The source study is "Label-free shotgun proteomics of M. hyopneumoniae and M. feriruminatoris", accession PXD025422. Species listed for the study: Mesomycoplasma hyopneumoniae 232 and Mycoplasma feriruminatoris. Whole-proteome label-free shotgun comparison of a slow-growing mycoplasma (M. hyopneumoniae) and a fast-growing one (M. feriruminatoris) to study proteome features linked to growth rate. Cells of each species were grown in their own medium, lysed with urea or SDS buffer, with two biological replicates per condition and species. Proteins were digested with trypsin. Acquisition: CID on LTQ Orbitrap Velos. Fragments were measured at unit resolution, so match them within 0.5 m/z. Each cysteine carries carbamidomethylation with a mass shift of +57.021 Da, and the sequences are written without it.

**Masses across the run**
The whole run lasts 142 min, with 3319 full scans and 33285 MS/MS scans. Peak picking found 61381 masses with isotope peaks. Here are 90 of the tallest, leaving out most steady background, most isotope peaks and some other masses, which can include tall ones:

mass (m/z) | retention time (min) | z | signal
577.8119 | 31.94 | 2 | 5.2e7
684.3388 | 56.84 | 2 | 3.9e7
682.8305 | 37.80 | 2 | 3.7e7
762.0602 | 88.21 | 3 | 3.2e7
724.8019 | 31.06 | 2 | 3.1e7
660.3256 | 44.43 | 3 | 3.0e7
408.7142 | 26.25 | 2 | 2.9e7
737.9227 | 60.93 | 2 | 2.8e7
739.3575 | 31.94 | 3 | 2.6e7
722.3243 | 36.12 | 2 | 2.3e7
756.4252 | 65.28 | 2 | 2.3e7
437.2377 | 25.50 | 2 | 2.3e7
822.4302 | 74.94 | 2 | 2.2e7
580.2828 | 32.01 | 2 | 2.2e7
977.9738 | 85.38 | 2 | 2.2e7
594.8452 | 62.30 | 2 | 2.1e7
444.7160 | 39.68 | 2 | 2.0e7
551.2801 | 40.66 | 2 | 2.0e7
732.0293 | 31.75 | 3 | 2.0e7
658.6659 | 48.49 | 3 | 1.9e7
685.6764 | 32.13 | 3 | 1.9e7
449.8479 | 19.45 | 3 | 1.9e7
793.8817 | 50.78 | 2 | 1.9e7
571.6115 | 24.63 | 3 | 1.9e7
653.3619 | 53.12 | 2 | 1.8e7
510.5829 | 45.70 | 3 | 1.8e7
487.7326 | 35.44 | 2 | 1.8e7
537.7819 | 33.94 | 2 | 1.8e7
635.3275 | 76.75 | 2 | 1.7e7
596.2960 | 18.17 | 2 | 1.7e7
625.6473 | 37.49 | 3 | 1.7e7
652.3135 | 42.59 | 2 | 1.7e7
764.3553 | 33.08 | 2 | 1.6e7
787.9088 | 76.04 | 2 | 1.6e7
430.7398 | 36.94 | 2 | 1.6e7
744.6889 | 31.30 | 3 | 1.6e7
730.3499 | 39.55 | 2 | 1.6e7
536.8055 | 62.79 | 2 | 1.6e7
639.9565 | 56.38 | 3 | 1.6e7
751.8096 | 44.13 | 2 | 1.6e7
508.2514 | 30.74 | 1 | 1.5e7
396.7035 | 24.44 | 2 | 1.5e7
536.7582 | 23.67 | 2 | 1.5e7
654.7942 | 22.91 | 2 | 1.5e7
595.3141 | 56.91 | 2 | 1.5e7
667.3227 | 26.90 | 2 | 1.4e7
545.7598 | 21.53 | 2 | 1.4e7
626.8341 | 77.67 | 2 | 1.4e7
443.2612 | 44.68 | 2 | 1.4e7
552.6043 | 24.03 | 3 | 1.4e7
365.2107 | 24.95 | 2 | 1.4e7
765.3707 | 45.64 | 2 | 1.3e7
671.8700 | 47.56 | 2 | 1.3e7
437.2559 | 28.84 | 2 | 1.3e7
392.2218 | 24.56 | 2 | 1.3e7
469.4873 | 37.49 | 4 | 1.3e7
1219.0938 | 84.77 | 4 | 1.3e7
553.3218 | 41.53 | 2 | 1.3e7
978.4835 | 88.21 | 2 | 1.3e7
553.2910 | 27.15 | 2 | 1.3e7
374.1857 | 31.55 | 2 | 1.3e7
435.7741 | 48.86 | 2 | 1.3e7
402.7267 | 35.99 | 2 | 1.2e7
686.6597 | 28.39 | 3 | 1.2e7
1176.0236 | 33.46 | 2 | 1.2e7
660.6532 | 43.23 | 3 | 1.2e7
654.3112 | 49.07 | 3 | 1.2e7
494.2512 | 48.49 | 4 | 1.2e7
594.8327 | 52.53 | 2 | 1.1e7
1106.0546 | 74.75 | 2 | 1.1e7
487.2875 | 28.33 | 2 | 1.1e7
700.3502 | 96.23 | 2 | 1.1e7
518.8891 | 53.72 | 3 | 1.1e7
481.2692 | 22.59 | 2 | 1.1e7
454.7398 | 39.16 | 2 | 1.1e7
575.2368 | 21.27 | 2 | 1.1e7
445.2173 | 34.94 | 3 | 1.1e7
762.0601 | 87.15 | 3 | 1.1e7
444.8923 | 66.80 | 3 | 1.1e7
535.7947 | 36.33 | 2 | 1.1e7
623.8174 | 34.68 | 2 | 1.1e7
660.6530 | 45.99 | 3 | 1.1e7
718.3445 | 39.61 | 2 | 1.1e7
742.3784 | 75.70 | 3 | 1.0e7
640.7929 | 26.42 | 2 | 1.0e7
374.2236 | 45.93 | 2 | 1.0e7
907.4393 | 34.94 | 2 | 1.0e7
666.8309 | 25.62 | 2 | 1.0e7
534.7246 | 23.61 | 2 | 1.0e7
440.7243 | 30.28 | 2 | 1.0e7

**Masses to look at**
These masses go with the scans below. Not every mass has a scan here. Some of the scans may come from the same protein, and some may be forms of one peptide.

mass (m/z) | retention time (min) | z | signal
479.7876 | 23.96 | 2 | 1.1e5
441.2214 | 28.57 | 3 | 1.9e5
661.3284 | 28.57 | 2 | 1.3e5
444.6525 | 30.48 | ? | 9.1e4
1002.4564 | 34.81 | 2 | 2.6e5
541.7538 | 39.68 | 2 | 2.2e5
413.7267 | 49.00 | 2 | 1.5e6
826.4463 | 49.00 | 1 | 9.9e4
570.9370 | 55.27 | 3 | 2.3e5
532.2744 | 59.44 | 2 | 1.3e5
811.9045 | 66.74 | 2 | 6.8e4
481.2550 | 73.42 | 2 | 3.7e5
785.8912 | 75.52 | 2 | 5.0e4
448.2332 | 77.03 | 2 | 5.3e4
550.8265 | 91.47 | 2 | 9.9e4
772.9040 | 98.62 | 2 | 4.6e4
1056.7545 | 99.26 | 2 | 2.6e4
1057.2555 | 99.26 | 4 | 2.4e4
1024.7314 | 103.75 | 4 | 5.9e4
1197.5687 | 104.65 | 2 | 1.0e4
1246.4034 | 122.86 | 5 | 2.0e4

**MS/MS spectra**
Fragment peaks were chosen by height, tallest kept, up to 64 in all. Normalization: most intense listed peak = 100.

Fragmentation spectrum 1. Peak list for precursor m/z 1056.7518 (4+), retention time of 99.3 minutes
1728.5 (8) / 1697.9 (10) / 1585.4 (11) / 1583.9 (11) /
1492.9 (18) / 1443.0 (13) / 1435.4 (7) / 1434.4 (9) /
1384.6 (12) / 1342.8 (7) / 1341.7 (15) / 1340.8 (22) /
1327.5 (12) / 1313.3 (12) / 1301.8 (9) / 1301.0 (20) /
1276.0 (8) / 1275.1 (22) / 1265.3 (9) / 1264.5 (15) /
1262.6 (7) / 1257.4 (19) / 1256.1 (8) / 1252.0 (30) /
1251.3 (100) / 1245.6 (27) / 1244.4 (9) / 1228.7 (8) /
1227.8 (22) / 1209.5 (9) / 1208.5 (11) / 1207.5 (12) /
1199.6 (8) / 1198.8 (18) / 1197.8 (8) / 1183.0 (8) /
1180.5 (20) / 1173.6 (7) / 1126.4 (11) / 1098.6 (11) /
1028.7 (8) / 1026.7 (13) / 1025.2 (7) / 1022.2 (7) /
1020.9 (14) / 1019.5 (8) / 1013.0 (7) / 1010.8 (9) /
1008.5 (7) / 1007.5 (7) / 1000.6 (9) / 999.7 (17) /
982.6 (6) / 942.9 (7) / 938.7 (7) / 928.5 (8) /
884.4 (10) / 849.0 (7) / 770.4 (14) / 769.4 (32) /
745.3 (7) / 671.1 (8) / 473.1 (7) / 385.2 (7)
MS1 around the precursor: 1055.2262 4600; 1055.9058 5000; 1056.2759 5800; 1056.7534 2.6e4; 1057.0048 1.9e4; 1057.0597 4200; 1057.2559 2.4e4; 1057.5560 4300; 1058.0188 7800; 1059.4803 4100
Top candidate: DATNAPDFGAHN[Deamidated]QHFSPDLTNYIIGSVIEVDDPENPGKK
Confidence: 0.30
Close rivals: DATNAPDFGAHNQHFSPDLTN[Deamidated]YIIGSVIEVDDPENPGKK 0.15; DATNAPDFGAHNQ[Deamidated]HFSPDLTNYIIGSVIEVDDPENPGKK 0.10; DATN[Deamidated]APDFGAHNQHFSPDLTNYIIGSVIEVDDPENPGKK 0.10
Ions assigned, assuming the first:
1728.5 (8) b32^2 / 1697.9 (10) unassigned / 1585.4 (11) unassigned / 1583.9 (11) y15 /
1492.9 (18) unassigned / 1443.0 (13) b27^2 or y26^2 / 1435.4 (7) unassigned / 1434.4 (9) unassigned /
1384.6 (12) b26-H2O^2 / 1342.8 (7) unassigned / 1341.7 (15) unassigned / 1340.8 (22) y12 or b13 /
1327.5 (12) unassigned / 1313.3 (12) y36^3 / 1301.8 (9) unassigned / 1301.0 (20) y24^2 /
1276.0 (8) unassigned / 1275.1 (22) y35^3 / 1265.3 (9) unassigned / 1264.5 (15) b23^2 /
1262.6 (7) unassigned / 1257.4 (19) y23^2 / 1256.1 (8) unassigned / 1252.0 (30) unassigned /
1251.3 (100) y34^3 / 1245.6 (27) unassigned / 1244.4 (9) unassigned / 1228.7 (8) y11 13C /
1227.8 (22) y11 / 1209.5 (9) unassigned / 1208.5 (11) unassigned / 1207.5 (12) unassigned /
1199.6 (8) unassigned / 1198.8 (18) unassigned / 1197.8 (8) unassigned / 1183.0 (8) unassigned /
1180.5 (20) unassigned / 1173.6 (7) unassigned / 1126.4 (11) unassigned / 1098.6 (11) y10 /
1028.7 (8) unassigned / 1026.7 (13) unassigned / 1025.2 (7) unassigned / 1022.2 (7) unassigned /
1020.9 (14) unassigned / 1019.5 (8) unassigned / 1013.0 (7) unassigned / 1010.8 (9) unassigned /
1008.5 (7) unassigned / 1007.5 (7) unassigned / 1000.6 (9) y9 13C / 999.7 (17) y9 /
982.6 (6) y9-NH3 / 942.9 (7) unassigned / 938.7 (7) unassigned / 928.5 (8) unassigned /
884.4 (10) y8 / 849.0 (7) y16^2 / 770.4 (14) y7 13C / 769.4 (32) y7 /
745.3 (7) unassigned / 671.1 (8) unassigned / 473.1 (7) unassigned / 385.2 (7) unassigned

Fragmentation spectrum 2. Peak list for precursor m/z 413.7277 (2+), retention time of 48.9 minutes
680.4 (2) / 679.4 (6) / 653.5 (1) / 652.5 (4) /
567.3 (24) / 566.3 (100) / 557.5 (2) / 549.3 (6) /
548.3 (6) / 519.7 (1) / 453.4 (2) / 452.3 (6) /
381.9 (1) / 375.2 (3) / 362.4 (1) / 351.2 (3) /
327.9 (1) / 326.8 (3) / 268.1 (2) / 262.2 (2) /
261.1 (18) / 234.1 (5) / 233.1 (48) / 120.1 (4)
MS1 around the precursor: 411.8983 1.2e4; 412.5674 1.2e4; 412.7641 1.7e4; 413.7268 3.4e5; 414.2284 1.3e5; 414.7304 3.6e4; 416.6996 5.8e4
Top candidate: FINTFGK
Confidence: 0.99
Ions assigned:
680.4 (2) b6 / 679.4 (6) y6 / 653.5 (1) unassigned / 652.5 (4) unassigned /
567.3 (24) y5 13C / 566.3 (100) y5 / 557.5 (2) unassigned / 549.3 (6) unassigned /
548.3 (6) y5-H2O / 519.7 (1) unassigned / 453.4 (2) y4 13C / 452.3 (6) y4 /
381.9 (1) unassigned / 375.2 (3) b3 / 362.4 (1) unassigned / 351.2 (3) y3 /
327.9 (1) unassigned / 326.8 (3) unassigned / 268.1 (2) unassigned / 262.2 (2) unassigned /
261.1 (18) b2 / 234.1 (5) unassigned / 233.1 (48) a2 / 120.1 (4) unassigned

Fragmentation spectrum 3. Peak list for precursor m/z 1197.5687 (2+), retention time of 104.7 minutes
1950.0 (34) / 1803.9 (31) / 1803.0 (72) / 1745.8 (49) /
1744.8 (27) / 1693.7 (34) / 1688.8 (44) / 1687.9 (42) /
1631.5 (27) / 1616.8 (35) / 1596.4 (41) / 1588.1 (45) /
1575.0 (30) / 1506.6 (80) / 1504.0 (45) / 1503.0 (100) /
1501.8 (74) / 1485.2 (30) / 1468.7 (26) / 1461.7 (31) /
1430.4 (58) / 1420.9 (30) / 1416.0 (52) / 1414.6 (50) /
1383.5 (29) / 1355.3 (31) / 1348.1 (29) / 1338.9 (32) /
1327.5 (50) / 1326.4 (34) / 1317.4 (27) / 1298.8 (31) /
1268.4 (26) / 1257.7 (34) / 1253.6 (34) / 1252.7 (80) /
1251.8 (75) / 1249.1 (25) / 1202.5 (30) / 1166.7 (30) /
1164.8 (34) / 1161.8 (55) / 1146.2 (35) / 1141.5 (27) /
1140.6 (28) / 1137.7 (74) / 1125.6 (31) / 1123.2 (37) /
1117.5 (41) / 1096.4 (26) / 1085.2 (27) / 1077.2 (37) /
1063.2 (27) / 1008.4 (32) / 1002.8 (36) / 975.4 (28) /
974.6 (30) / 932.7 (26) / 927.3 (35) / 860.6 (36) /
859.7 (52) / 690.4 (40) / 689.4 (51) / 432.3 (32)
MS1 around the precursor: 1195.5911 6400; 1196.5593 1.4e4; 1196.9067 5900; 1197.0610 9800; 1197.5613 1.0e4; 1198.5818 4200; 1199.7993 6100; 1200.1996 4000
Top candidate: TGGLDFGGWSYDYN[Deamidated]GIGTVLDGK via the M+1 peak
Confidence: 0.90
Ions assigned:
1950.0 (34) y18 / 1803.9 (31) y17 13C / 1803.0 (72) y17 / 1745.8 (49) y16 /
1744.8 (27) b17-NH3 / 1693.7 (34) unassigned / 1688.8 (44) unassigned / 1687.9 (42) unassigned /
1631.5 (27) unassigned / 1616.8 (35) unassigned / 1596.4 (41) unassigned / 1588.1 (45) unassigned /
1575.0 (30) unassigned / 1506.6 (80) unassigned / 1504.0 (45) y14 13C / 1503.0 (100) y14 /
1501.8 (74) unassigned / 1485.2 (30) unassigned / 1468.7 (26) unassigned / 1461.7 (31) unassigned /
1430.4 (58) unassigned / 1420.9 (30) unassigned / 1416.0 (52) y13 / 1414.6 (50) unassigned /
1383.5 (29) unassigned / 1355.3 (31) unassigned / 1348.1 (29) unassigned / 1338.9 (32) unassigned /
1327.5 (50) unassigned / 1326.4 (34) unassigned / 1317.4 (27) unassigned / 1298.8 (31) unassigned /
1268.4 (26) unassigned / 1257.7 (34) unassigned / 1253.6 (34) y12 13C / 1252.7 (80) y12 /
1251.8 (75) unassigned / 1249.1 (25) unassigned / 1202.5 (30) unassigned / 1166.7 (30) unassigned /
1164.8 (34) unassigned / 1161.8 (55) unassigned / 1146.2 (35) unassigned / 1141.5 (27) unassigned /
1140.6 (28) unassigned / 1137.7 (74) y11 / 1125.6 (31) unassigned / 1123.2 (37) unassigned /
1117.5 (41) unassigned / 1096.4 (26) unassigned / 1085.2 (27) unassigned / 1077.2 (37) unassigned /
1063.2 (27) unassigned / 1008.4 (32) unassigned / 1002.8 (36) unassigned / 975.4 (28) unassigned /
974.6 (30) y10 / 932.7 (26) unassigned / 927.3 (35) unassigned / 860.6 (36) y9 13C /
859.7 (52) y9 / 690.4 (40) unassigned / 689.4 (51) y7 / 432.3 (32) y4

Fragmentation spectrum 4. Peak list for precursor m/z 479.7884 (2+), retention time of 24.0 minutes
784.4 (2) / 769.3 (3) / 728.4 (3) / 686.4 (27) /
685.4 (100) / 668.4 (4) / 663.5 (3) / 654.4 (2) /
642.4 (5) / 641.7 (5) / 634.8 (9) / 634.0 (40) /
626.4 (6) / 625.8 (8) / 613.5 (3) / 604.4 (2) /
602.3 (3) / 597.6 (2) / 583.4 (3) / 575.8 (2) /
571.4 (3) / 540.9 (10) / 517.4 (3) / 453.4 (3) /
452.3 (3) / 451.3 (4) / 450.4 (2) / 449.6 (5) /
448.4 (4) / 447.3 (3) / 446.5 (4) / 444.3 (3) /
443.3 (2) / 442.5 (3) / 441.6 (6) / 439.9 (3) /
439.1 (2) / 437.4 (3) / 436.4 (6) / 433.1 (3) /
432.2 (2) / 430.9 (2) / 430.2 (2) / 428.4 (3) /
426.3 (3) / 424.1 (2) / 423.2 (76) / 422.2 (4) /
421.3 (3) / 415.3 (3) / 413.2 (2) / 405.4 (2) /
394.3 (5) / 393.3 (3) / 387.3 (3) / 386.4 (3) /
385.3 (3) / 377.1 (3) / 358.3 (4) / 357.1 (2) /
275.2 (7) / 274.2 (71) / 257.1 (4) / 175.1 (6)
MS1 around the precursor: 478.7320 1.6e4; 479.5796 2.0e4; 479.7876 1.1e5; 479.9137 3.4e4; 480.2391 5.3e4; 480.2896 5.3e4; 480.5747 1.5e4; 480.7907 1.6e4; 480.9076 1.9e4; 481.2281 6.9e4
Top candidate: no confident match

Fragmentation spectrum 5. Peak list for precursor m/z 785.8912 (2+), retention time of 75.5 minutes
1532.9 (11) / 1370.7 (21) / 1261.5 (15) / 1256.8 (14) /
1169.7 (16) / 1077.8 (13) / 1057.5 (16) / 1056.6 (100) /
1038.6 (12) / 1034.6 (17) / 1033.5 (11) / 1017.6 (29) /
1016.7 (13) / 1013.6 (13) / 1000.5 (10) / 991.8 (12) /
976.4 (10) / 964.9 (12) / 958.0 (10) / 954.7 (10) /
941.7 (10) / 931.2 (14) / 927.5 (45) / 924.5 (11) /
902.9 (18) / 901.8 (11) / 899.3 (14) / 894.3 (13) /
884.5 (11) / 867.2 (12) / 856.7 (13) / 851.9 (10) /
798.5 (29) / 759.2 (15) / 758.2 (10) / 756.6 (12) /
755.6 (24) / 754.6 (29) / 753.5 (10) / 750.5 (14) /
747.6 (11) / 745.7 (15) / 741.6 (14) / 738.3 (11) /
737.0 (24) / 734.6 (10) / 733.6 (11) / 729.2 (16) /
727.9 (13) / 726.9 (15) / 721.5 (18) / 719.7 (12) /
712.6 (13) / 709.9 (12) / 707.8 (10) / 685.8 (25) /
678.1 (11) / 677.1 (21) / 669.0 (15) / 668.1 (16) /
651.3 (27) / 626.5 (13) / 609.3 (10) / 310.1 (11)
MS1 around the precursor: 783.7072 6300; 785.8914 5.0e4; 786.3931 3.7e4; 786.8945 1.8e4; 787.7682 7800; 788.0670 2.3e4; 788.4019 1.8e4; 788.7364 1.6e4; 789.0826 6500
Top candidate: TVNSLEEFNNIYK
Confidence: 0.99
Ions assigned:
1532.9 (11) unassigned / 1370.7 (21) y11 / 1261.5 (15) unassigned / 1256.8 (14) y10 /
1169.7 (16) y9 / 1077.8 (13) unassigned / 1057.5 (16) y8 13C / 1056.6 (100) y8 /
1038.6 (12) unassigned / 1034.6 (17) b9 / 1033.5 (11) unassigned / 1017.6 (29) b9-NH3 /
1016.7 (13) unassigned / 1013.6 (13) unassigned / 1000.5 (10) unassigned / 991.8 (12) unassigned /
976.4 (10) unassigned / 964.9 (12) unassigned / 958.0 (10) unassigned / 954.7 (10) unassigned /
941.7 (10) unassigned / 931.2 (14) unassigned / 927.5 (45) y7 / 924.5 (11) unassigned /
902.9 (18) unassigned / 901.8 (11) unassigned / 899.3 (14) unassigned / 894.3 (13) unassigned /
884.5 (11) unassigned / 867.2 (12) unassigned / 856.7 (13) unassigned / 851.9 (10) unassigned /
798.5 (29) y6 / 759.2 (15) unassigned / 758.2 (10) unassigned / 756.6 (12) unassigned /
755.6 (24) unassigned / 754.6 (29) unassigned / 753.5 (10) unassigned / 750.5 (14) unassigned /
747.6 (11) unassigned / 745.7 (15) unassigned / 741.6 (14) unassigned / 738.3 (11) unassigned /
737.0 (24) unassigned / 734.6 (10) unassigned / 733.6 (11) unassigned / 729.2 (16) unassigned /
727.9 (13) unassigned / 726.9 (15) unassigned / 721.5 (18) unassigned / 719.7 (12) unassigned /
712.6 (13) unassigned / 709.9 (12) unassigned / 707.8 (10) unassigned / 685.8 (25) y11^2 /
678.1 (11) unassigned / 677.1 (21) unassigned / 669.0 (15) unassigned / 668.1 (16) unassigned /
651.3 (27) y5 / 626.5 (13) b6-H2O / 609.3 (10) unassigned / 310.1 (11) y2

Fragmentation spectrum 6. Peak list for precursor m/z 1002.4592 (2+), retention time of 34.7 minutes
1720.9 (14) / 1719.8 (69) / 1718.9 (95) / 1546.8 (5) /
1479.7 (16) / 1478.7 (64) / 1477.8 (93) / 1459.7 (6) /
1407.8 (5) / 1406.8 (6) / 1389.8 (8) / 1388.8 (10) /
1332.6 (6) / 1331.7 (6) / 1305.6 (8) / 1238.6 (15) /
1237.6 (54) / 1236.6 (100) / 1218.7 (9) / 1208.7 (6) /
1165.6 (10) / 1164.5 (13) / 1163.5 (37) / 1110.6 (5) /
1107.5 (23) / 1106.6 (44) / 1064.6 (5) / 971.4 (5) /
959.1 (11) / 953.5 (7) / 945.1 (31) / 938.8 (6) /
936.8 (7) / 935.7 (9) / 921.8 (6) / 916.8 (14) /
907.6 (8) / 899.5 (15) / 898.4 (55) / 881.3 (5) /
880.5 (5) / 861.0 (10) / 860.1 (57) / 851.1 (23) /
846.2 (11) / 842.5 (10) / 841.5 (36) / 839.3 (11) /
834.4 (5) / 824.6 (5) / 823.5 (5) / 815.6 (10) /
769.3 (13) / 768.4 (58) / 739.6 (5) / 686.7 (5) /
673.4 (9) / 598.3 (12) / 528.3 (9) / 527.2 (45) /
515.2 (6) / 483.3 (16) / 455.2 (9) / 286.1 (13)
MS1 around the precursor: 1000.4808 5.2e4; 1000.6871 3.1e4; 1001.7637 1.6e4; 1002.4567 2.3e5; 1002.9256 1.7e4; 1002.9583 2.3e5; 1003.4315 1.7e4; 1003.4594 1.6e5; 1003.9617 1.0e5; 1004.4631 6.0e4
Top candidate: no reliable match

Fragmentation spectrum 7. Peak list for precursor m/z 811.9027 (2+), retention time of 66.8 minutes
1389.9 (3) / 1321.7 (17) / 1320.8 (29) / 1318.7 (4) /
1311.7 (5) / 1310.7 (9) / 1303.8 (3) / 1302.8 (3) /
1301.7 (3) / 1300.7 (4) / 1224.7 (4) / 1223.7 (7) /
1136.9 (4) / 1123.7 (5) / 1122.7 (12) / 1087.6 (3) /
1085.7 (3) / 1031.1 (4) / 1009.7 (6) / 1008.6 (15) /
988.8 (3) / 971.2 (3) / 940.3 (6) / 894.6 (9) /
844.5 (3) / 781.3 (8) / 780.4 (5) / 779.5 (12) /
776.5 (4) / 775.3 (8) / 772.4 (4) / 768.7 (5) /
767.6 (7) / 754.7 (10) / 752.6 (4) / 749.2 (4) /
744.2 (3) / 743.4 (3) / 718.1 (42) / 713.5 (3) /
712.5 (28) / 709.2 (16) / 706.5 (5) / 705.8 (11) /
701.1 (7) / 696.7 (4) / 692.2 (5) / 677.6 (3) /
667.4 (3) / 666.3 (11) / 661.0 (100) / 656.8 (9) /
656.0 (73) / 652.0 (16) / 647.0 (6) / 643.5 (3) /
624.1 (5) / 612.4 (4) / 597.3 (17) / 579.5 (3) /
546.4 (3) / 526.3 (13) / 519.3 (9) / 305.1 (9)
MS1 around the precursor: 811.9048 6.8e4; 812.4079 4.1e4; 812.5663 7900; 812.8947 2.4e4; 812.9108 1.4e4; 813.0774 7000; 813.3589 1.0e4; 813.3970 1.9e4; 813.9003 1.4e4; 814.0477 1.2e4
Top candidate: TSNPTNNDLFTISAK
Confidence: 0.99
Ions assigned:
1389.9 (3) unassigned / 1321.7 (17) y12 13C / 1320.8 (29) y12 / 1318.7 (4) b12 /
1311.7 (5) unassigned / 1310.7 (9) unassigned / 1303.8 (3) y12-NH3 / 1302.8 (3) y12-H2O /
1301.7 (3) unassigned / 1300.7 (4) b12-H2O / 1224.7 (4) y11 13C / 1223.7 (7) y11 /
1136.9 (4) unassigned / 1123.7 (5) y10 13C / 1122.7 (12) y10 / 1087.6 (3) b10-NH3 /
1085.7 (3) unassigned / 1031.1 (4) unassigned / 1009.7 (6) y9 13C / 1008.6 (15) y9 /
988.8 (3) unassigned / 971.2 (3) unassigned / 940.3 (6) unassigned / 894.6 (9) y8 /
844.5 (3) b8 / 781.3 (8) unassigned / 780.4 (5) y7 13C / 779.5 (12) y7 /
776.5 (4) unassigned / 775.3 (8) unassigned / 772.4 (4) unassigned / 768.7 (5) unassigned /
767.6 (7) unassigned / 754.7 (10) unassigned / 752.6 (4) unassigned / 749.2 (4) unassigned /
744.2 (3) unassigned / 743.4 (3) unassigned / 718.1 (42) y13^2 / 713.5 (3) unassigned /
712.5 (28) unassigned / 709.2 (16) y13-H2O^2 / 706.5 (5) unassigned / 705.8 (11) unassigned /
701.1 (7) unassigned / 696.7 (4) unassigned / 692.2 (5) unassigned / 677.6 (3) unassigned /
667.4 (3) y6 13C / 666.3 (11) y6 / 661.0 (100) y12^2 / 656.8 (9) unassigned /
656.0 (73) unassigned / 652.0 (16) y12-H2O^2 / 647.0 (6) unassigned / 643.5 (3) unassigned /
624.1 (5) unassigned / 612.4 (4) y11^2 / 597.3 (17) b6-H2O / 579.5 (3) unassigned /
546.4 (3) unassigned / 526.3 (13) unassigned / 519.3 (9) y5 / 305.1 (9) y3

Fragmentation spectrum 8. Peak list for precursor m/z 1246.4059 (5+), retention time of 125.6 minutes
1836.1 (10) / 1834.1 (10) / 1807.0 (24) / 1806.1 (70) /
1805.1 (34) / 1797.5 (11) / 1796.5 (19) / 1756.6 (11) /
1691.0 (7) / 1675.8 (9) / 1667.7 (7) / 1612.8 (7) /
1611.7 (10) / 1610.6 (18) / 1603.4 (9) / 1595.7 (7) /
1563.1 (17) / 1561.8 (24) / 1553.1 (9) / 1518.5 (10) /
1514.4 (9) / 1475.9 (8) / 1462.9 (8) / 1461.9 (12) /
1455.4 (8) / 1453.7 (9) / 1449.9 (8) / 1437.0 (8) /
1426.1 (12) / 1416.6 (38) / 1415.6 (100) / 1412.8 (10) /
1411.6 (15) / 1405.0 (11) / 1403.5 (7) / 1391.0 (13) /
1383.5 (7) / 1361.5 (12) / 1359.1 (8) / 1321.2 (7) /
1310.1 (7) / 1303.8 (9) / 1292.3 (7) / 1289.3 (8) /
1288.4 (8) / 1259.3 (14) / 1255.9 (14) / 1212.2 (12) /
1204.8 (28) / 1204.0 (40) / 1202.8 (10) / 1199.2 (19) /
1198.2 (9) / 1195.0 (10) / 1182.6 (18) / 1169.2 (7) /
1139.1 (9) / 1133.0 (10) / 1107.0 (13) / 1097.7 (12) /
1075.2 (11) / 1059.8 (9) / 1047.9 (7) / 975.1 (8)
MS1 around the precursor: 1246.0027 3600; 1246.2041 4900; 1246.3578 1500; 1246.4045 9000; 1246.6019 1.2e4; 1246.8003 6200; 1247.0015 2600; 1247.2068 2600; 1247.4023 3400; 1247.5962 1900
Top candidate: unassigned

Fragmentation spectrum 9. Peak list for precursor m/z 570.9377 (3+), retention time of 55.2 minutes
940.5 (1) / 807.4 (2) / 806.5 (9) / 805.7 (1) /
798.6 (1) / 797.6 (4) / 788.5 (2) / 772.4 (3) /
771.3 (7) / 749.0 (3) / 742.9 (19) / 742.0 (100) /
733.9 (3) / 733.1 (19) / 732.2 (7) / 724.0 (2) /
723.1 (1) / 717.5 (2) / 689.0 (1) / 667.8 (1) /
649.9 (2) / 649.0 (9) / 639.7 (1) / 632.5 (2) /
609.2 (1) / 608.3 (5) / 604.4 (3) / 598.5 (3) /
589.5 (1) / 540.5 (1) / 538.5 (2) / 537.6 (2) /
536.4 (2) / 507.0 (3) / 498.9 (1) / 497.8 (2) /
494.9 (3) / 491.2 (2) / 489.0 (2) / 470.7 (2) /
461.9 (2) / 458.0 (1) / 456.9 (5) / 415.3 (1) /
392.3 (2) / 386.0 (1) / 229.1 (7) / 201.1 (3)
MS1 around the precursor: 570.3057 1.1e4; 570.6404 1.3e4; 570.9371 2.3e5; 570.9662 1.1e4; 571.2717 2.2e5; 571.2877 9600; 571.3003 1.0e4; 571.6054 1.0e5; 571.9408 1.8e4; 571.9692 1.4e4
Top candidate: VEWTSHSLYTDTGSK
Confidence: 0.99
Ions assigned:
940.5 (1) unassigned / 807.4 (2) unassigned / 806.5 (9) y14^2 / 805.7 (1) unassigned /
798.6 (1) unassigned / 797.6 (4) unassigned / 788.5 (2) unassigned / 772.4 (3) y7 13C /
771.3 (7) y7 / 749.0 (3) unassigned / 742.9 (19) unassigned / 742.0 (100) y13^2 /
733.9 (3) unassigned / 733.1 (19) y13-H2O^2 / 732.2 (7) unassigned / 724.0 (2) unassigned /
723.1 (1) unassigned / 717.5 (2) unassigned / 689.0 (1) unassigned / 667.8 (1) unassigned /
649.9 (2) unassigned / 649.0 (9) y12^2 / 639.7 (1) unassigned / 632.5 (2) unassigned /
609.2 (1) y6 13C / 608.3 (5) y6 / 604.4 (3) unassigned / 598.5 (3) y11^2 /
589.5 (1) unassigned / 540.5 (1) unassigned / 538.5 (2) unassigned / 537.6 (2) unassigned /
536.4 (2) unassigned / 507.0 (3) unassigned / 498.9 (1) unassigned / 497.8 (2) unassigned /
494.9 (3) y13^3 / 491.2 (2) unassigned / 489.0 (2) unassigned / 470.7 (2) unassigned /
461.9 (2) unassigned / 458.0 (1) unassigned / 456.9 (5) unassigned / 415.3 (1) unassigned /
392.3 (2) y4 / 386.0 (1) unassigned / 229.1 (7) b2 / 201.1 (3) a2

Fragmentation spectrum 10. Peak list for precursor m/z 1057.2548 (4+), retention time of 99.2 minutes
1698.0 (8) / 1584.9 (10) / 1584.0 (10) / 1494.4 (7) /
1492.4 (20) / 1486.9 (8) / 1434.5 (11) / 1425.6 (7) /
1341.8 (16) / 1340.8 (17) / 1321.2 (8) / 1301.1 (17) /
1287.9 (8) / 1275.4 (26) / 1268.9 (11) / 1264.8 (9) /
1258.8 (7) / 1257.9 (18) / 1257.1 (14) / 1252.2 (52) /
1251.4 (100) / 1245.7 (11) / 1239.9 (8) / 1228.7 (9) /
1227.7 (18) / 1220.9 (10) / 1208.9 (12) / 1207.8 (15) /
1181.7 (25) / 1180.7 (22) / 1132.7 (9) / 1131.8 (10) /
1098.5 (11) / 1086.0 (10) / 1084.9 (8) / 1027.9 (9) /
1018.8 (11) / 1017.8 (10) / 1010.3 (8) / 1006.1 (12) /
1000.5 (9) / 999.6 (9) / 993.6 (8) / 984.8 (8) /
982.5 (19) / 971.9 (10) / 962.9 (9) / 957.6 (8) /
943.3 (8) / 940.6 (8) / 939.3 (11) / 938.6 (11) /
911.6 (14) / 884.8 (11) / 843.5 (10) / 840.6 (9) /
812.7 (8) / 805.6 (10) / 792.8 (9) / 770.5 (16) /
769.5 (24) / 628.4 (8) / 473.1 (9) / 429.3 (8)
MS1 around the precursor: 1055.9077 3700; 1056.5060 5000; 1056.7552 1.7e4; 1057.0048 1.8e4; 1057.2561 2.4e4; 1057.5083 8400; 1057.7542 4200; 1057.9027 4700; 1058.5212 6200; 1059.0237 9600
Top candidate: DATNAPDFGAHN[Deamidated]QHFSPDLTNYIIGSVIEVDDPENPGKK via the M+2 peak
Confidence: 0.45
Close rivals: DATNAPDFGAHNQHFSPDLTN[Deamidated]YIIGSVIEVDDPENPGKK via the M+2 peak 0.15; DATN[Deamidated]APDFGAHNQHFSPDLTNYIIGSVIEVDDPENPGKK via the M+2 peak 0.10; DATNAPDFGAHNQ[Deamidated]HFSPDLTNYIIGSVIEVDDPENPGKK via the M+2 peak 0.10
Ions assigned, assuming the first:
1698.0 (8) unassigned / 1584.9 (10) y15 13C / 1584.0 (10) y15 / 1494.4 (7) unassigned /
1492.4 (20) unassigned / 1486.9 (8) unassigned / 1434.5 (11) unassigned / 1425.6 (7) unassigned /
1341.8 (16) y12 13C / 1340.8 (17) y12 / 1321.2 (8) b24^2 / 1301.1 (17) y24^2 /
1287.9 (8) unassigned / 1275.4 (26) y35^3 / 1268.9 (11) unassigned / 1264.8 (9) b23^2 /
1258.8 (7) unassigned / 1257.9 (18) unassigned / 1257.1 (14) unassigned / 1252.2 (52) unassigned /
1251.4 (100) y34^3 / 1245.7 (11) unassigned / 1239.9 (8) unassigned / 1228.7 (9) y11 13C /
1227.7 (18) y11 / 1220.9 (10) unassigned / 1208.9 (12) unassigned / 1207.8 (15) unassigned /
1181.7 (25) unassigned / 1180.7 (22) y32^3 / 1132.7 (9) unassigned / 1131.8 (10) y31^3 /
1098.5 (11) y10 / 1086.0 (10) unassigned / 1084.9 (8) unassigned / 1027.9 (9) unassigned /
1018.8 (11) unassigned / 1017.8 (10) unassigned / 1010.3 (8) unassigned / 1006.1 (12) unassigned /
1000.5 (9) unassigned / 999.6 (9) y9 / 993.6 (8) unassigned / 984.8 (8) unassigned /
982.5 (19) unassigned / 971.9 (10) unassigned / 962.9 (9) unassigned / 957.6 (8) unassigned /
943.3 (8) unassigned / 940.6 (8) unassigned / 939.3 (11) unassigned / 938.6 (11) unassigned /
911.6 (14) unassigned / 884.8 (11) unassigned / 843.5 (10) unassigned / 840.6 (9) unassigned /
812.7 (8) unassigned / 805.6 (10) unassigned / 792.8 (9) y15^2 / 770.5 (16) unassigned /
769.5 (24) y7 / 628.4 (8) unassigned / 473.1 (9) unassigned / 429.3 (8) y4

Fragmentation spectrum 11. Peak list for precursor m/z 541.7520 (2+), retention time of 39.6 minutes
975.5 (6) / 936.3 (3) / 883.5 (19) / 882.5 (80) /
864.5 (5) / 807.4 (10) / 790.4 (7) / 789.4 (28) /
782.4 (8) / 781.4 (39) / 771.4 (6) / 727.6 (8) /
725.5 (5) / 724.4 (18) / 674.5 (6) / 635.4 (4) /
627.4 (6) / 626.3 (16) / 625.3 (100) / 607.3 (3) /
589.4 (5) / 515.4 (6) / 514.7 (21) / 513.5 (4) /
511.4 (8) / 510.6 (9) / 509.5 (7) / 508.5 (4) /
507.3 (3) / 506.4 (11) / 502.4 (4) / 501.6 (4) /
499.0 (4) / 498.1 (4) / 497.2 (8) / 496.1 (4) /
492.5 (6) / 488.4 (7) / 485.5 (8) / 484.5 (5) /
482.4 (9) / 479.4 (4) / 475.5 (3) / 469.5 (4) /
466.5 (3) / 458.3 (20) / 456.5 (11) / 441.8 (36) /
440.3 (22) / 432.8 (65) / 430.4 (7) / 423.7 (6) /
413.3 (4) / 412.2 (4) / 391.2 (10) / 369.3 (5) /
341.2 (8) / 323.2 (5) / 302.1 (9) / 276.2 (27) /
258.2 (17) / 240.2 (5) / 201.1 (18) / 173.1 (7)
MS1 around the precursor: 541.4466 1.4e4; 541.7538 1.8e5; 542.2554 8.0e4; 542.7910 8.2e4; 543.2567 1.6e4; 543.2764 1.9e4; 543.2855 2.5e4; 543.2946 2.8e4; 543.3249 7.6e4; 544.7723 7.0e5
Top candidate: AETGVSFDEK
Confidence: 0.99
Ions assigned:
975.5 (6) unassigned / 936.3 (3) unassigned / 883.5 (19) y8 13C / 882.5 (80) y8 /
864.5 (5) y8-H2O / 807.4 (10) b8 / 790.4 (7) b8-H2O 13C / 789.4 (28) b8-H2O /
782.4 (8) y7 13C / 781.4 (39) y7 / 771.4 (6) unassigned / 727.6 (8) unassigned /
725.5 (5) y6 13C / 724.4 (18) y6 / 674.5 (6) unassigned / 635.4 (4) unassigned /
627.4 (6) unassigned / 626.3 (16) y5 13C / 625.3 (100) y5 / 607.3 (3) y5-H2O /
589.4 (5) unassigned / 515.4 (6) unassigned / 514.7 (21) unassigned / 513.5 (4) unassigned /
511.4 (8) unassigned / 510.6 (9) unassigned / 509.5 (7) unassigned / 508.5 (4) unassigned /
507.3 (3) unassigned / 506.4 (11) y9^2 / 502.4 (4) unassigned / 501.6 (4) unassigned /
499.0 (4) unassigned / 498.1 (4) unassigned / 497.2 (8) unassigned / 496.1 (4) unassigned /
492.5 (6) unassigned / 488.4 (7) unassigned / 485.5 (8) unassigned / 484.5 (5) unassigned /
482.4 (9) unassigned / 479.4 (4) unassigned / 475.5 (3) unassigned / 469.5 (4) unassigned /
466.5 (3) unassigned / 458.3 (20) b5 / 456.5 (11) unassigned / 441.8 (36) y8^2 /
440.3 (22) b5-H2O / 432.8 (65) y8-H2O^2 / 430.4 (7) unassigned / 423.7 (6) unassigned /
413.3 (4) unassigned / 412.2 (4) unassigned / 391.2 (10) y3 / 369.3 (5) unassigned /
341.2 (8) b4-H2O / 323.2 (5) unassigned / 302.1 (9) b3 / 276.2 (27) y2 /
258.2 (17) y2-H2O / 240.2 (5) unassigned / 201.1 (18) b2 / 173.1 (7) a2

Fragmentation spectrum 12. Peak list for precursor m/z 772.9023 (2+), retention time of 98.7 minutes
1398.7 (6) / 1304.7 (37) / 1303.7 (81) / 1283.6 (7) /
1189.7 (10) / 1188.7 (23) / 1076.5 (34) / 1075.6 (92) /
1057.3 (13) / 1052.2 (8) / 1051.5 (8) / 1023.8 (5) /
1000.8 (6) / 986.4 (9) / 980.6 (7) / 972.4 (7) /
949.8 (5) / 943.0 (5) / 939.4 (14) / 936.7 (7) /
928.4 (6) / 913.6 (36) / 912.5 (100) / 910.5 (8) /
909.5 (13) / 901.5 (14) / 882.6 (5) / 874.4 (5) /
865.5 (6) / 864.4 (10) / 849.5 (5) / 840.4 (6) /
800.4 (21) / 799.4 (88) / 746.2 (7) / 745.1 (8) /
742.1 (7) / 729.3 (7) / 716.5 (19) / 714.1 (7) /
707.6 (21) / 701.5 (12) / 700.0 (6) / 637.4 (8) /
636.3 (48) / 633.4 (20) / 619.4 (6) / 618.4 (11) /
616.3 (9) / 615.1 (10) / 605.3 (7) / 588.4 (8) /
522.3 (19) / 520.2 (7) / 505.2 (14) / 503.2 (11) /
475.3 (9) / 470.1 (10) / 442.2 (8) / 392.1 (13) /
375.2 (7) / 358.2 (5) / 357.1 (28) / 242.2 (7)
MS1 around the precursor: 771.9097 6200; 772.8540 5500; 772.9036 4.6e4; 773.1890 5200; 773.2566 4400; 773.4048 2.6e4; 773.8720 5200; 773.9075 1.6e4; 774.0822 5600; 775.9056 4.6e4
Top candidate: IQDLYLYNFLDK
Confidence: 0.99
Ions assigned:
1398.7 (6) b11 / 1304.7 (37) y10 13C / 1303.7 (81) y10 / 1283.6 (7) b10 /
1189.7 (10) y9 13C / 1188.7 (23) y9 / 1076.5 (34) y8 13C / 1075.6 (92) y8 /
1057.3 (13) unassigned / 1052.2 (8) unassigned / 1051.5 (8) unassigned / 1023.8 (5) unassigned /
1000.8 (6) unassigned / 986.4 (9) unassigned / 980.6 (7) unassigned / 972.4 (7) unassigned /
949.8 (5) unassigned / 943.0 (5) unassigned / 939.4 (14) unassigned / 936.7 (7) unassigned /
928.4 (6) unassigned / 913.6 (36) y7 13C / 912.5 (100) y7 / 910.5 (8) b7 13C /
909.5 (13) b7 / 901.5 (14) unassigned / 882.6 (5) unassigned / 874.4 (5) unassigned /
865.5 (6) unassigned / 864.4 (10) unassigned / 849.5 (5) unassigned / 840.4 (6) unassigned /
800.4 (21) y6 13C / 799.4 (88) y6 / 746.2 (7) unassigned / 745.1 (8) unassigned /
742.1 (7) unassigned / 729.3 (7) b6-NH3 / 716.5 (19) y11^2 / 714.1 (7) unassigned /
707.6 (21) y11-H2O^2 / 701.5 (12) unassigned / 700.0 (6) unassigned / 637.4 (8) y5 13C /
636.3 (48) y5 / 633.4 (20) b5 / 619.4 (6) unassigned / 618.4 (11) y5-H2O /
616.3 (9) b5-NH3 / 615.1 (10) unassigned / 605.3 (7) a5 / 588.4 (8) unassigned /
522.3 (19) y4 / 520.2 (7) unassigned / 505.2 (14) y4-NH3 / 503.2 (11) unassigned /
475.3 (9) unassigned / 470.1 (10) unassigned / 442.2 (8) a4 / 392.1 (13) unassigned /
375.2 (7) y3 / 358.2 (5) unassigned / 357.1 (28) b3 / 242.2 (7) b2

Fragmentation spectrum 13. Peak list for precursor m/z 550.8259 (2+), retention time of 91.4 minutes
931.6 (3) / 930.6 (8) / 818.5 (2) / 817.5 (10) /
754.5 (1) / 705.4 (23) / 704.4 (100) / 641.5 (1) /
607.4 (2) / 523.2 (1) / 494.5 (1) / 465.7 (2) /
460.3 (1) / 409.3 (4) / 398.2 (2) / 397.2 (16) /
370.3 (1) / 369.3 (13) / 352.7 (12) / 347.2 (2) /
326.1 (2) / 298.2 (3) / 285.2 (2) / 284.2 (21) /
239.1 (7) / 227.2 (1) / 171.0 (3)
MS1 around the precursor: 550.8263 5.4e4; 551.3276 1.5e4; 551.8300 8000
Top candidate: VALLPFIGDR
Confidence: 0.99
Ions assigned:
931.6 (3) y8 13C / 930.6 (8) y8 / 818.5 (2) y7 13C / 817.5 (10) y7 /
754.5 (1) b7 / 705.4 (23) y6 13C / 704.4 (100) y6 / 641.5 (1) b6 /
607.4 (2) unassigned / 523.2 (1) unassigned / 494.5 (1) unassigned / 465.7 (2) unassigned /
460.3 (1) y4 / 409.3 (4) y7^2 / 398.2 (2) b4 13C / 397.2 (16) b4 /
370.3 (1) unassigned / 369.3 (13) a4 / 352.7 (12) y6^2 / 347.2 (2) y3 /
326.1 (2) unassigned / 298.2 (3) unassigned / 285.2 (2) unassigned / 284.2 (21) b3 /
239.1 (7) unassigned / 227.2 (1) unassigned / 171.0 (3) b2

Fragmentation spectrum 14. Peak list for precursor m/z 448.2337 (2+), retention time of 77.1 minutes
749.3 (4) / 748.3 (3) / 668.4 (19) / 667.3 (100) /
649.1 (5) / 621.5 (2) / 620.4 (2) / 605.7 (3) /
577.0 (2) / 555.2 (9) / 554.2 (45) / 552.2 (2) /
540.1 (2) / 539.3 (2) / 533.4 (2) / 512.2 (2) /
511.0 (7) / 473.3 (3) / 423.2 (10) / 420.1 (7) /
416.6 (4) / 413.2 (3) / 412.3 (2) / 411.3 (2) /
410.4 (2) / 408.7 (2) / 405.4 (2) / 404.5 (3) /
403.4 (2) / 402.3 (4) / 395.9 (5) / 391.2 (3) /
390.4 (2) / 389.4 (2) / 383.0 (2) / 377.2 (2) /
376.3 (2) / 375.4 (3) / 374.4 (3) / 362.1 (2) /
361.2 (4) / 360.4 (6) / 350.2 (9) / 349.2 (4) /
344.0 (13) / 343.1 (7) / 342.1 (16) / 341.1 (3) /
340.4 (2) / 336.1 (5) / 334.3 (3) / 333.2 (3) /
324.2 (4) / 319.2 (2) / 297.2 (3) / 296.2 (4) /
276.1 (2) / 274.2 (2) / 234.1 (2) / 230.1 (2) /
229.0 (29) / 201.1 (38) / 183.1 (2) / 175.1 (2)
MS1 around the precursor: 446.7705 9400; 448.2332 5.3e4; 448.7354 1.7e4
Top candidate: DLLMFEK
Confidence: 0.99
Ions assigned:
749.3 (4) b6 / 748.3 (3) unassigned / 668.4 (19) y5 13C / 667.3 (100) y5 /
649.1 (5) unassigned / 621.5 (2) unassigned / 620.4 (2) unassigned / 605.7 (3) unassigned /
577.0 (2) unassigned / 555.2 (9) y4 13C / 554.2 (45) y4 / 552.2 (2) unassigned /
540.1 (2) unassigned / 539.3 (2) unassigned / 533.4 (2) unassigned / 512.2 (2) unassigned /
511.0 (7) unassigned / 473.3 (3) b4 / 423.2 (10) y3 / 420.1 (7) unassigned /
416.6 (4) unassigned / 413.2 (3) unassigned / 412.3 (2) unassigned / 411.3 (2) unassigned /
410.4 (2) unassigned / 408.7 (2) unassigned / 405.4 (2) unassigned / 404.5 (3) unassigned /
403.4 (2) unassigned / 402.3 (4) unassigned / 395.9 (5) unassigned / 391.2 (3) unassigned /
390.4 (2) unassigned / 389.4 (2) unassigned / 383.0 (2) unassigned / 377.2 (2) unassigned /
376.3 (2) unassigned / 375.4 (3) unassigned / 374.4 (3) unassigned / 362.1 (2) unassigned /
361.2 (4) unassigned / 360.4 (6) unassigned / 350.2 (9) unassigned / 349.2 (4) unassigned /
344.0 (13) unassigned / 343.1 (7) unassigned / 342.1 (16) b3 / 341.1 (3) unassigned /
340.4 (2) unassigned / 336.1 (5) unassigned / 334.3 (3) unassigned / 333.2 (3) unassigned /
324.2 (4) b3-H2O / 319.2 (2) unassigned / 297.2 (3) unassigned / 296.2 (4) unassigned /
276.1 (2) y2 / 274.2 (2) unassigned / 234.1 (2) unassigned / 230.1 (2) unassigned /
229.0 (29) b2 / 201.1 (38) a2 / 183.1 (2) unassigned / 175.1 (2) unassigned

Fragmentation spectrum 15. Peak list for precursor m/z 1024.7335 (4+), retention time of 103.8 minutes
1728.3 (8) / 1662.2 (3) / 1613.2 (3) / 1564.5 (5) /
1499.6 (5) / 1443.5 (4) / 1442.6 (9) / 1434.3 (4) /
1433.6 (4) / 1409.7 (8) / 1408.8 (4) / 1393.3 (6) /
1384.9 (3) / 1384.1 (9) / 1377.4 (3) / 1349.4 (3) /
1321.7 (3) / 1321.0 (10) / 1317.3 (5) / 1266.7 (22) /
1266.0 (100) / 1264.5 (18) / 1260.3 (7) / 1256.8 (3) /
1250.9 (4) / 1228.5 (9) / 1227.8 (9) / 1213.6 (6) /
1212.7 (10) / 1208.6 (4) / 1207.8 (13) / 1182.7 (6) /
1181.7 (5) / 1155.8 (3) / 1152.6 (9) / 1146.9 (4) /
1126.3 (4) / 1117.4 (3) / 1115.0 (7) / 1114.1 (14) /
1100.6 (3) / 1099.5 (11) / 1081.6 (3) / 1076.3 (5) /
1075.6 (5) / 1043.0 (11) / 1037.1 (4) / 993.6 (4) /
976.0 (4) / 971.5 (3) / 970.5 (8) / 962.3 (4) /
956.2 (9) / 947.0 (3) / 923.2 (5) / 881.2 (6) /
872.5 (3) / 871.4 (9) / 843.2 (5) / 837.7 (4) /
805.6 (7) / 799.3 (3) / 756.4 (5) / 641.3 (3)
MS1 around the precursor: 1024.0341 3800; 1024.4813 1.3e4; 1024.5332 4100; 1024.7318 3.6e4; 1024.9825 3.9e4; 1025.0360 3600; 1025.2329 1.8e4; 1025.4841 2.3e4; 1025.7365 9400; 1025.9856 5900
Top candidate: DATN[Deamidated]APDFGAHNQHFSPDLTNYIIGSVIEVDDPENPGK
Confidence: 0.25
Close rivals: DATNAPDFGAHNQHFSPDLTN[Deamidated]YIIGSVIEVDDPENPGK 0.15; DATNAPDFGAHN[Deamidated]QHFSPDLTNYIIGSVIEVDDPENPGK 0.15; DATNAPDFGAHNQ[Deamidated]HFSPDLTNYIIGSVIEVDDPENPGK 0.15
Ions assigned, assuming the first:
1728.3 (8) b32^2 / 1662.2 (3) unassigned / 1613.2 (3) unassigned / 1564.5 (5) unassigned /
1499.6 (5) unassigned / 1443.5 (4) unassigned / 1442.6 (9) b27^2 or y26^2 / 1434.3 (4) unassigned /
1433.6 (4) unassigned / 1409.7 (8) unassigned / 1408.8 (4) unassigned / 1393.3 (6) b26^2 /
1384.9 (3) unassigned / 1384.1 (9) b26-H2O^2 / 1377.4 (3) unassigned / 1349.4 (3) unassigned /
1321.7 (3) unassigned / 1321.0 (10) b24^2 / 1317.3 (5) unassigned / 1266.7 (22) unassigned /
1266.0 (100) b35^3 / 1264.5 (18) b23^2 or y35-H2O^3 / 1260.3 (7) unassigned / 1256.8 (3) unassigned /
1250.9 (4) unassigned / 1228.5 (9) unassigned / 1227.8 (9) y23-H2O^2 / 1213.6 (6) unassigned /
1212.7 (10) y11 or b12 / 1208.6 (4) unassigned / 1207.8 (13) unassigned / 1182.7 (6) unassigned /
1181.7 (5) unassigned / 1155.8 (3) unassigned / 1152.6 (9) b32^3 / 1146.9 (4) unassigned /
1126.3 (4) unassigned / 1117.4 (3) unassigned / 1115.0 (7) unassigned / 1114.1 (14) unassigned /
1100.6 (3) y10 13C / 1099.5 (11) y10 / 1081.6 (3) unassigned / 1076.3 (5) unassigned /
1075.6 (5) unassigned / 1043.0 (11) b29^3 / 1037.1 (4) unassigned / 993.6 (4) unassigned /
976.0 (4) unassigned / 971.5 (3) y9 13C / 970.5 (8) y9 / 962.3 (4) unassigned /
956.2 (9) unassigned / 947.0 (3) unassigned / 923.2 (5) unassigned / 881.2 (6) unassigned /
872.5 (3) y8 13C / 871.4 (9) y8 / 843.2 (5) unassigned / 837.7 (4) unassigned /
805.6 (7) unassigned / 799.3 (3) unassigned / 756.4 (5) y7 / 641.3 (3) y6

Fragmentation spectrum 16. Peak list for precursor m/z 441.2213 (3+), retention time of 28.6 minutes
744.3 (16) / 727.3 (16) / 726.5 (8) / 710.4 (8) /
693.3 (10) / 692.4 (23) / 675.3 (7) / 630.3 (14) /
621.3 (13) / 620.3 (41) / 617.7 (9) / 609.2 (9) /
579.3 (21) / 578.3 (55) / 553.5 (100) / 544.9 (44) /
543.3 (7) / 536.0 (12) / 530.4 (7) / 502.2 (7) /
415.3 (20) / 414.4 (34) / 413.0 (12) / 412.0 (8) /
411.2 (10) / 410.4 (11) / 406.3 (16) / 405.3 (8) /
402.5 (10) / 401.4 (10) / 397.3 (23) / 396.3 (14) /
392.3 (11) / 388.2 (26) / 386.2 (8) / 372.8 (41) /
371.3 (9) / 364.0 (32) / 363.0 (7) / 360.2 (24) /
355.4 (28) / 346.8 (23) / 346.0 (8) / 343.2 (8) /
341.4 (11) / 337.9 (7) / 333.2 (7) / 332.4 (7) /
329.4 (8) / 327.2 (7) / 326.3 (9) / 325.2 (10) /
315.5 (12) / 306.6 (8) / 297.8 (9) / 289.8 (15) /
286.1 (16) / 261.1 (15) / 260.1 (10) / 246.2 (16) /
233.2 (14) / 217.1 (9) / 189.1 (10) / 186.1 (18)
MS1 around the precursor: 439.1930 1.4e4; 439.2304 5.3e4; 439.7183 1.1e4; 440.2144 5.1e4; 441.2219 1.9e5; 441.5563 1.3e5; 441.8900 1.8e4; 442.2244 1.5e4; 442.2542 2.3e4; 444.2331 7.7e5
Top candidate: SEREQNFANVK
Confidence: 0.99
Ions assigned:
744.3 (16) b6 / 727.3 (16) unassigned / 726.5 (8) unassigned / 710.4 (8) unassigned /
693.3 (10) y6 13C / 692.4 (23) y6 / 675.3 (7) y6-NH3 / 630.3 (14) b5 /
621.3 (13) unassigned / 620.3 (41) unassigned / 617.7 (9) y10^2 / 609.2 (9) unassigned /
579.3 (21) y5 13C / 578.3 (55) y5 / 553.5 (100) y9^2 / 544.9 (44) unassigned /
543.3 (7) unassigned / 536.0 (12) unassigned / 530.4 (7) unassigned / 502.2 (7) b4 /
415.3 (20) unassigned / 414.4 (34) unassigned / 413.0 (12) unassigned / 412.0 (8) unassigned /
411.2 (10) unassigned / 410.4 (11) unassigned / 406.3 (16) unassigned / 405.3 (8) unassigned /
402.5 (10) unassigned / 401.4 (10) unassigned / 397.3 (23) unassigned / 396.3 (14) unassigned /
392.3 (11) unassigned / 388.2 (26) unassigned / 386.2 (8) unassigned / 372.8 (41) b6^2 /
371.3 (9) unassigned / 364.0 (32) unassigned / 363.0 (7) unassigned / 360.2 (24) y3 /
355.4 (28) unassigned / 346.8 (23) y6^2 / 346.0 (8) unassigned / 343.2 (8) y3-NH3 /
341.4 (11) unassigned / 337.9 (7) unassigned / 333.2 (7) unassigned / 332.4 (7) unassigned /
329.4 (8) unassigned / 327.2 (7) unassigned / 326.3 (9) unassigned / 325.2 (10) unassigned /
315.5 (12) unassigned / 306.6 (8) unassigned / 297.8 (9) unassigned / 289.8 (15) y5^2 /
286.1 (16) unassigned / 261.1 (15) unassigned / 260.1 (10) unassigned / 246.2 (16) y2 /
233.2 (14) unassigned / 217.1 (9) b2 / 189.1 (10) a2 / 186.1 (18) unassigned

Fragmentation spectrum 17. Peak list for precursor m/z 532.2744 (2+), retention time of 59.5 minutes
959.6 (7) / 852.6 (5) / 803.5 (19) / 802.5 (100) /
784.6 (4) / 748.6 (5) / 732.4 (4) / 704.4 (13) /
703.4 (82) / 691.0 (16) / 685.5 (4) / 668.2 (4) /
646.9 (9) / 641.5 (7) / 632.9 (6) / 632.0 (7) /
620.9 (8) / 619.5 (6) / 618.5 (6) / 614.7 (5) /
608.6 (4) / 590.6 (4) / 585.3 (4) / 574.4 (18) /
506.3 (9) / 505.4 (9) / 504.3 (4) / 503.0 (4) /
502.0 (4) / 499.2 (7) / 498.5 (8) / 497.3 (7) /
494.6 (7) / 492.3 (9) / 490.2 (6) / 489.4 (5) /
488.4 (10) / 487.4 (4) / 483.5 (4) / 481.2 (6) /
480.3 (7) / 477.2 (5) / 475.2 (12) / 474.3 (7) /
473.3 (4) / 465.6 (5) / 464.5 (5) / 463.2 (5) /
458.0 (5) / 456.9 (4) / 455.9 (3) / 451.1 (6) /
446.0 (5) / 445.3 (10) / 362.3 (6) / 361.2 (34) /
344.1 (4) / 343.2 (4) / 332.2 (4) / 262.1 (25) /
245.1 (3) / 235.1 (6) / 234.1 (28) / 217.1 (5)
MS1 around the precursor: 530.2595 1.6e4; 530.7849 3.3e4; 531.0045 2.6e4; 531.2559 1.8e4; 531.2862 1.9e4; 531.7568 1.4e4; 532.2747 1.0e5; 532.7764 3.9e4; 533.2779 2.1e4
Top candidate: NFVEELNAK
Confidence: 0.99
Ions assigned:
959.6 (7) unassigned / 852.6 (5) unassigned / 803.5 (19) y7 13C / 802.5 (100) y7 /
784.6 (4) unassigned / 748.6 (5) unassigned / 732.4 (4) b6 / 704.4 (13) y6 13C /
703.4 (82) y6 / 691.0 (16) unassigned / 685.5 (4) unassigned / 668.2 (4) unassigned /
646.9 (9) unassigned / 641.5 (7) unassigned / 632.9 (6) unassigned / 632.0 (7) unassigned /
620.9 (8) unassigned / 619.5 (6) unassigned / 618.5 (6) unassigned / 614.7 (5) unassigned /
608.6 (4) unassigned / 590.6 (4) unassigned / 585.3 (4) unassigned / 574.4 (18) y5 /
506.3 (9) unassigned / 505.4 (9) unassigned / 504.3 (4) unassigned / 503.0 (4) unassigned /
502.0 (4) unassigned / 499.2 (7) unassigned / 498.5 (8) unassigned / 497.3 (7) unassigned /
494.6 (7) unassigned / 492.3 (9) unassigned / 490.2 (6) b4 / 489.4 (5) unassigned /
488.4 (10) unassigned / 487.4 (4) unassigned / 483.5 (4) unassigned / 481.2 (6) unassigned /
480.3 (7) unassigned / 477.2 (5) unassigned / 475.2 (12) y8^2 / 474.3 (7) unassigned /
473.3 (4) b4-NH3 / 465.6 (5) unassigned / 464.5 (5) unassigned / 463.2 (5) unassigned /
458.0 (5) unassigned / 456.9 (4) unassigned / 455.9 (3) unassigned / 451.1 (6) unassigned /
446.0 (5) unassigned / 445.3 (10) y4 / 362.3 (6) b3 13C / 361.2 (34) b3 /
344.1 (4) b3-NH3 / 343.2 (4) b3-H2O / 332.2 (4) y3 / 262.1 (25) b2 /
245.1 (3) b2-NH3 / 235.1 (6) unassigned / 234.1 (28) a2 / 217.1 (5) unassigned

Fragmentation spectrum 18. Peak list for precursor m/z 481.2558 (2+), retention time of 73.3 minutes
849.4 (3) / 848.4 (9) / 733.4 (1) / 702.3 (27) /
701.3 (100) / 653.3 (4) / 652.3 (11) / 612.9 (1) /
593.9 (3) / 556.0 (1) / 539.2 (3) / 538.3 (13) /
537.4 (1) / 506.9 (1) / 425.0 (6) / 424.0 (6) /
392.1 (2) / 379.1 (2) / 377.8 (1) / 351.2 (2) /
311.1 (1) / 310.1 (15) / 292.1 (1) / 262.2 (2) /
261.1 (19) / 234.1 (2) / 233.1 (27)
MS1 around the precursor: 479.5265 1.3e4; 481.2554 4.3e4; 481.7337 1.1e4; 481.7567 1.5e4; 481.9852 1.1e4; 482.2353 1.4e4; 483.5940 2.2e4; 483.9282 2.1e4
Top candidate: LFYIDYK
Confidence: 0.99
Ions assigned:
849.4 (3) y6 13C / 848.4 (9) y6 / 733.4 (1) unassigned / 702.3 (27) y5 13C /
701.3 (100) y5 / 653.3 (4) b5 13C / 652.3 (11) b5 / 612.9 (1) unassigned /
593.9 (3) unassigned / 556.0 (1) unassigned / 539.2 (3) y4 13C / 538.3 (13) y4 /
537.4 (1) unassigned / 506.9 (1) unassigned / 425.0 (6) unassigned / 424.0 (6) unassigned /
392.1 (2) unassigned / 379.1 (2) unassigned / 377.8 (1) unassigned / 351.2 (2) unassigned /
311.1 (1) unassigned / 310.1 (15) y2 / 292.1 (1) unassigned / 262.2 (2) unassigned /
261.1 (19) b2 / 234.1 (2) unassigned / 233.1 (27) a2

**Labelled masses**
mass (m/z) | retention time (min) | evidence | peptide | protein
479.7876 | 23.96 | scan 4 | unassigned | -
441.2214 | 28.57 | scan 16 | SEREQNFANVK | mhp502
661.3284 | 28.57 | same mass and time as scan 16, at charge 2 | SEREQNFANVK | mhp502
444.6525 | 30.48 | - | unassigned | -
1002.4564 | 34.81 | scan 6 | unassigned | -
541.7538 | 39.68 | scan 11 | AETGVSFDEK | mhp502
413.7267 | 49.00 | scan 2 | FINTFGK | rpsR
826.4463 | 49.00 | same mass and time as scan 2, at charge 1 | FINTFGK | rpsR
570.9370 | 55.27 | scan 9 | VEWTSHSLYTDTGSK | mhp502
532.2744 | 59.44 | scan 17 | NFVEELNAK | mhp502
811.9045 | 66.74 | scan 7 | TSNPTNNDLFTISAK | mhp351
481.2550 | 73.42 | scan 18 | LFYIDYK | rpsR
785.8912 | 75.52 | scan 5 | TVNSLEEFNNIYK | mhp351
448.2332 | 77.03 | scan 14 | DLLMFEK | mhp351
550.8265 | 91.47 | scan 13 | VALLPFIGDR | rpsR
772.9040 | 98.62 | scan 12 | IQDLYLYNFLDK | mhp351
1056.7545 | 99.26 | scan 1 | DATNAPDFGAHN[Deamidated]QHFSPDLTNYIIGSVIEVDDPENPGKK (only a guess) | mhp502, if the peptide is right
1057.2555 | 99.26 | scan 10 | DATNAPDFGAHN[Deamidated]QHFSPDLTNYIIGSVIEVDDPENPGKK via the M+2 peak (only a guess) | mhp502, if the peptide is right
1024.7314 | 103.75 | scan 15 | DATN[Deamidated]APDFGAHNQHFSPDLTNYIIGSVIEVDDPENPGK (only a guess) | mhp502, if the peptide is right
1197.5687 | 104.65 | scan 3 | TGGLDFGGWSYDYN[Deamidated]GIGTVLDGK via the M+1 peak | mhp502
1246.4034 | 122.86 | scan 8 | unassigned | -

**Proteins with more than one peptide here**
- Scans 2, 13 and 18: 3 peptides of Small ribosomal subunit protein bS18 (rpsR, Q600Z8, Mesomycoplasma hyopneumoniae). These scans cover residues 21-27, 35-41 and 68-77 of its 87 residues.
- Scans 3, 9, 11, 16 and 17: 5 peptides of Lipoprotein (mhp502, Q600F3, Mesomycoplasma hyopneumoniae). These scans cover residues 483-492, 601-611, 648-662, 703-725 and 827-835 of its 938 residues. Scans 1, 10 and 15 may belong here too.
- Scans 5, 7, 12 and 14: 4 peptides of Uncharacterized protein (mhp351, Q600V3, Mesomycoplasma hyopneumoniae). These scans cover residues 45-59, 293-304, 449-455 and 470-482 of its 486 residues.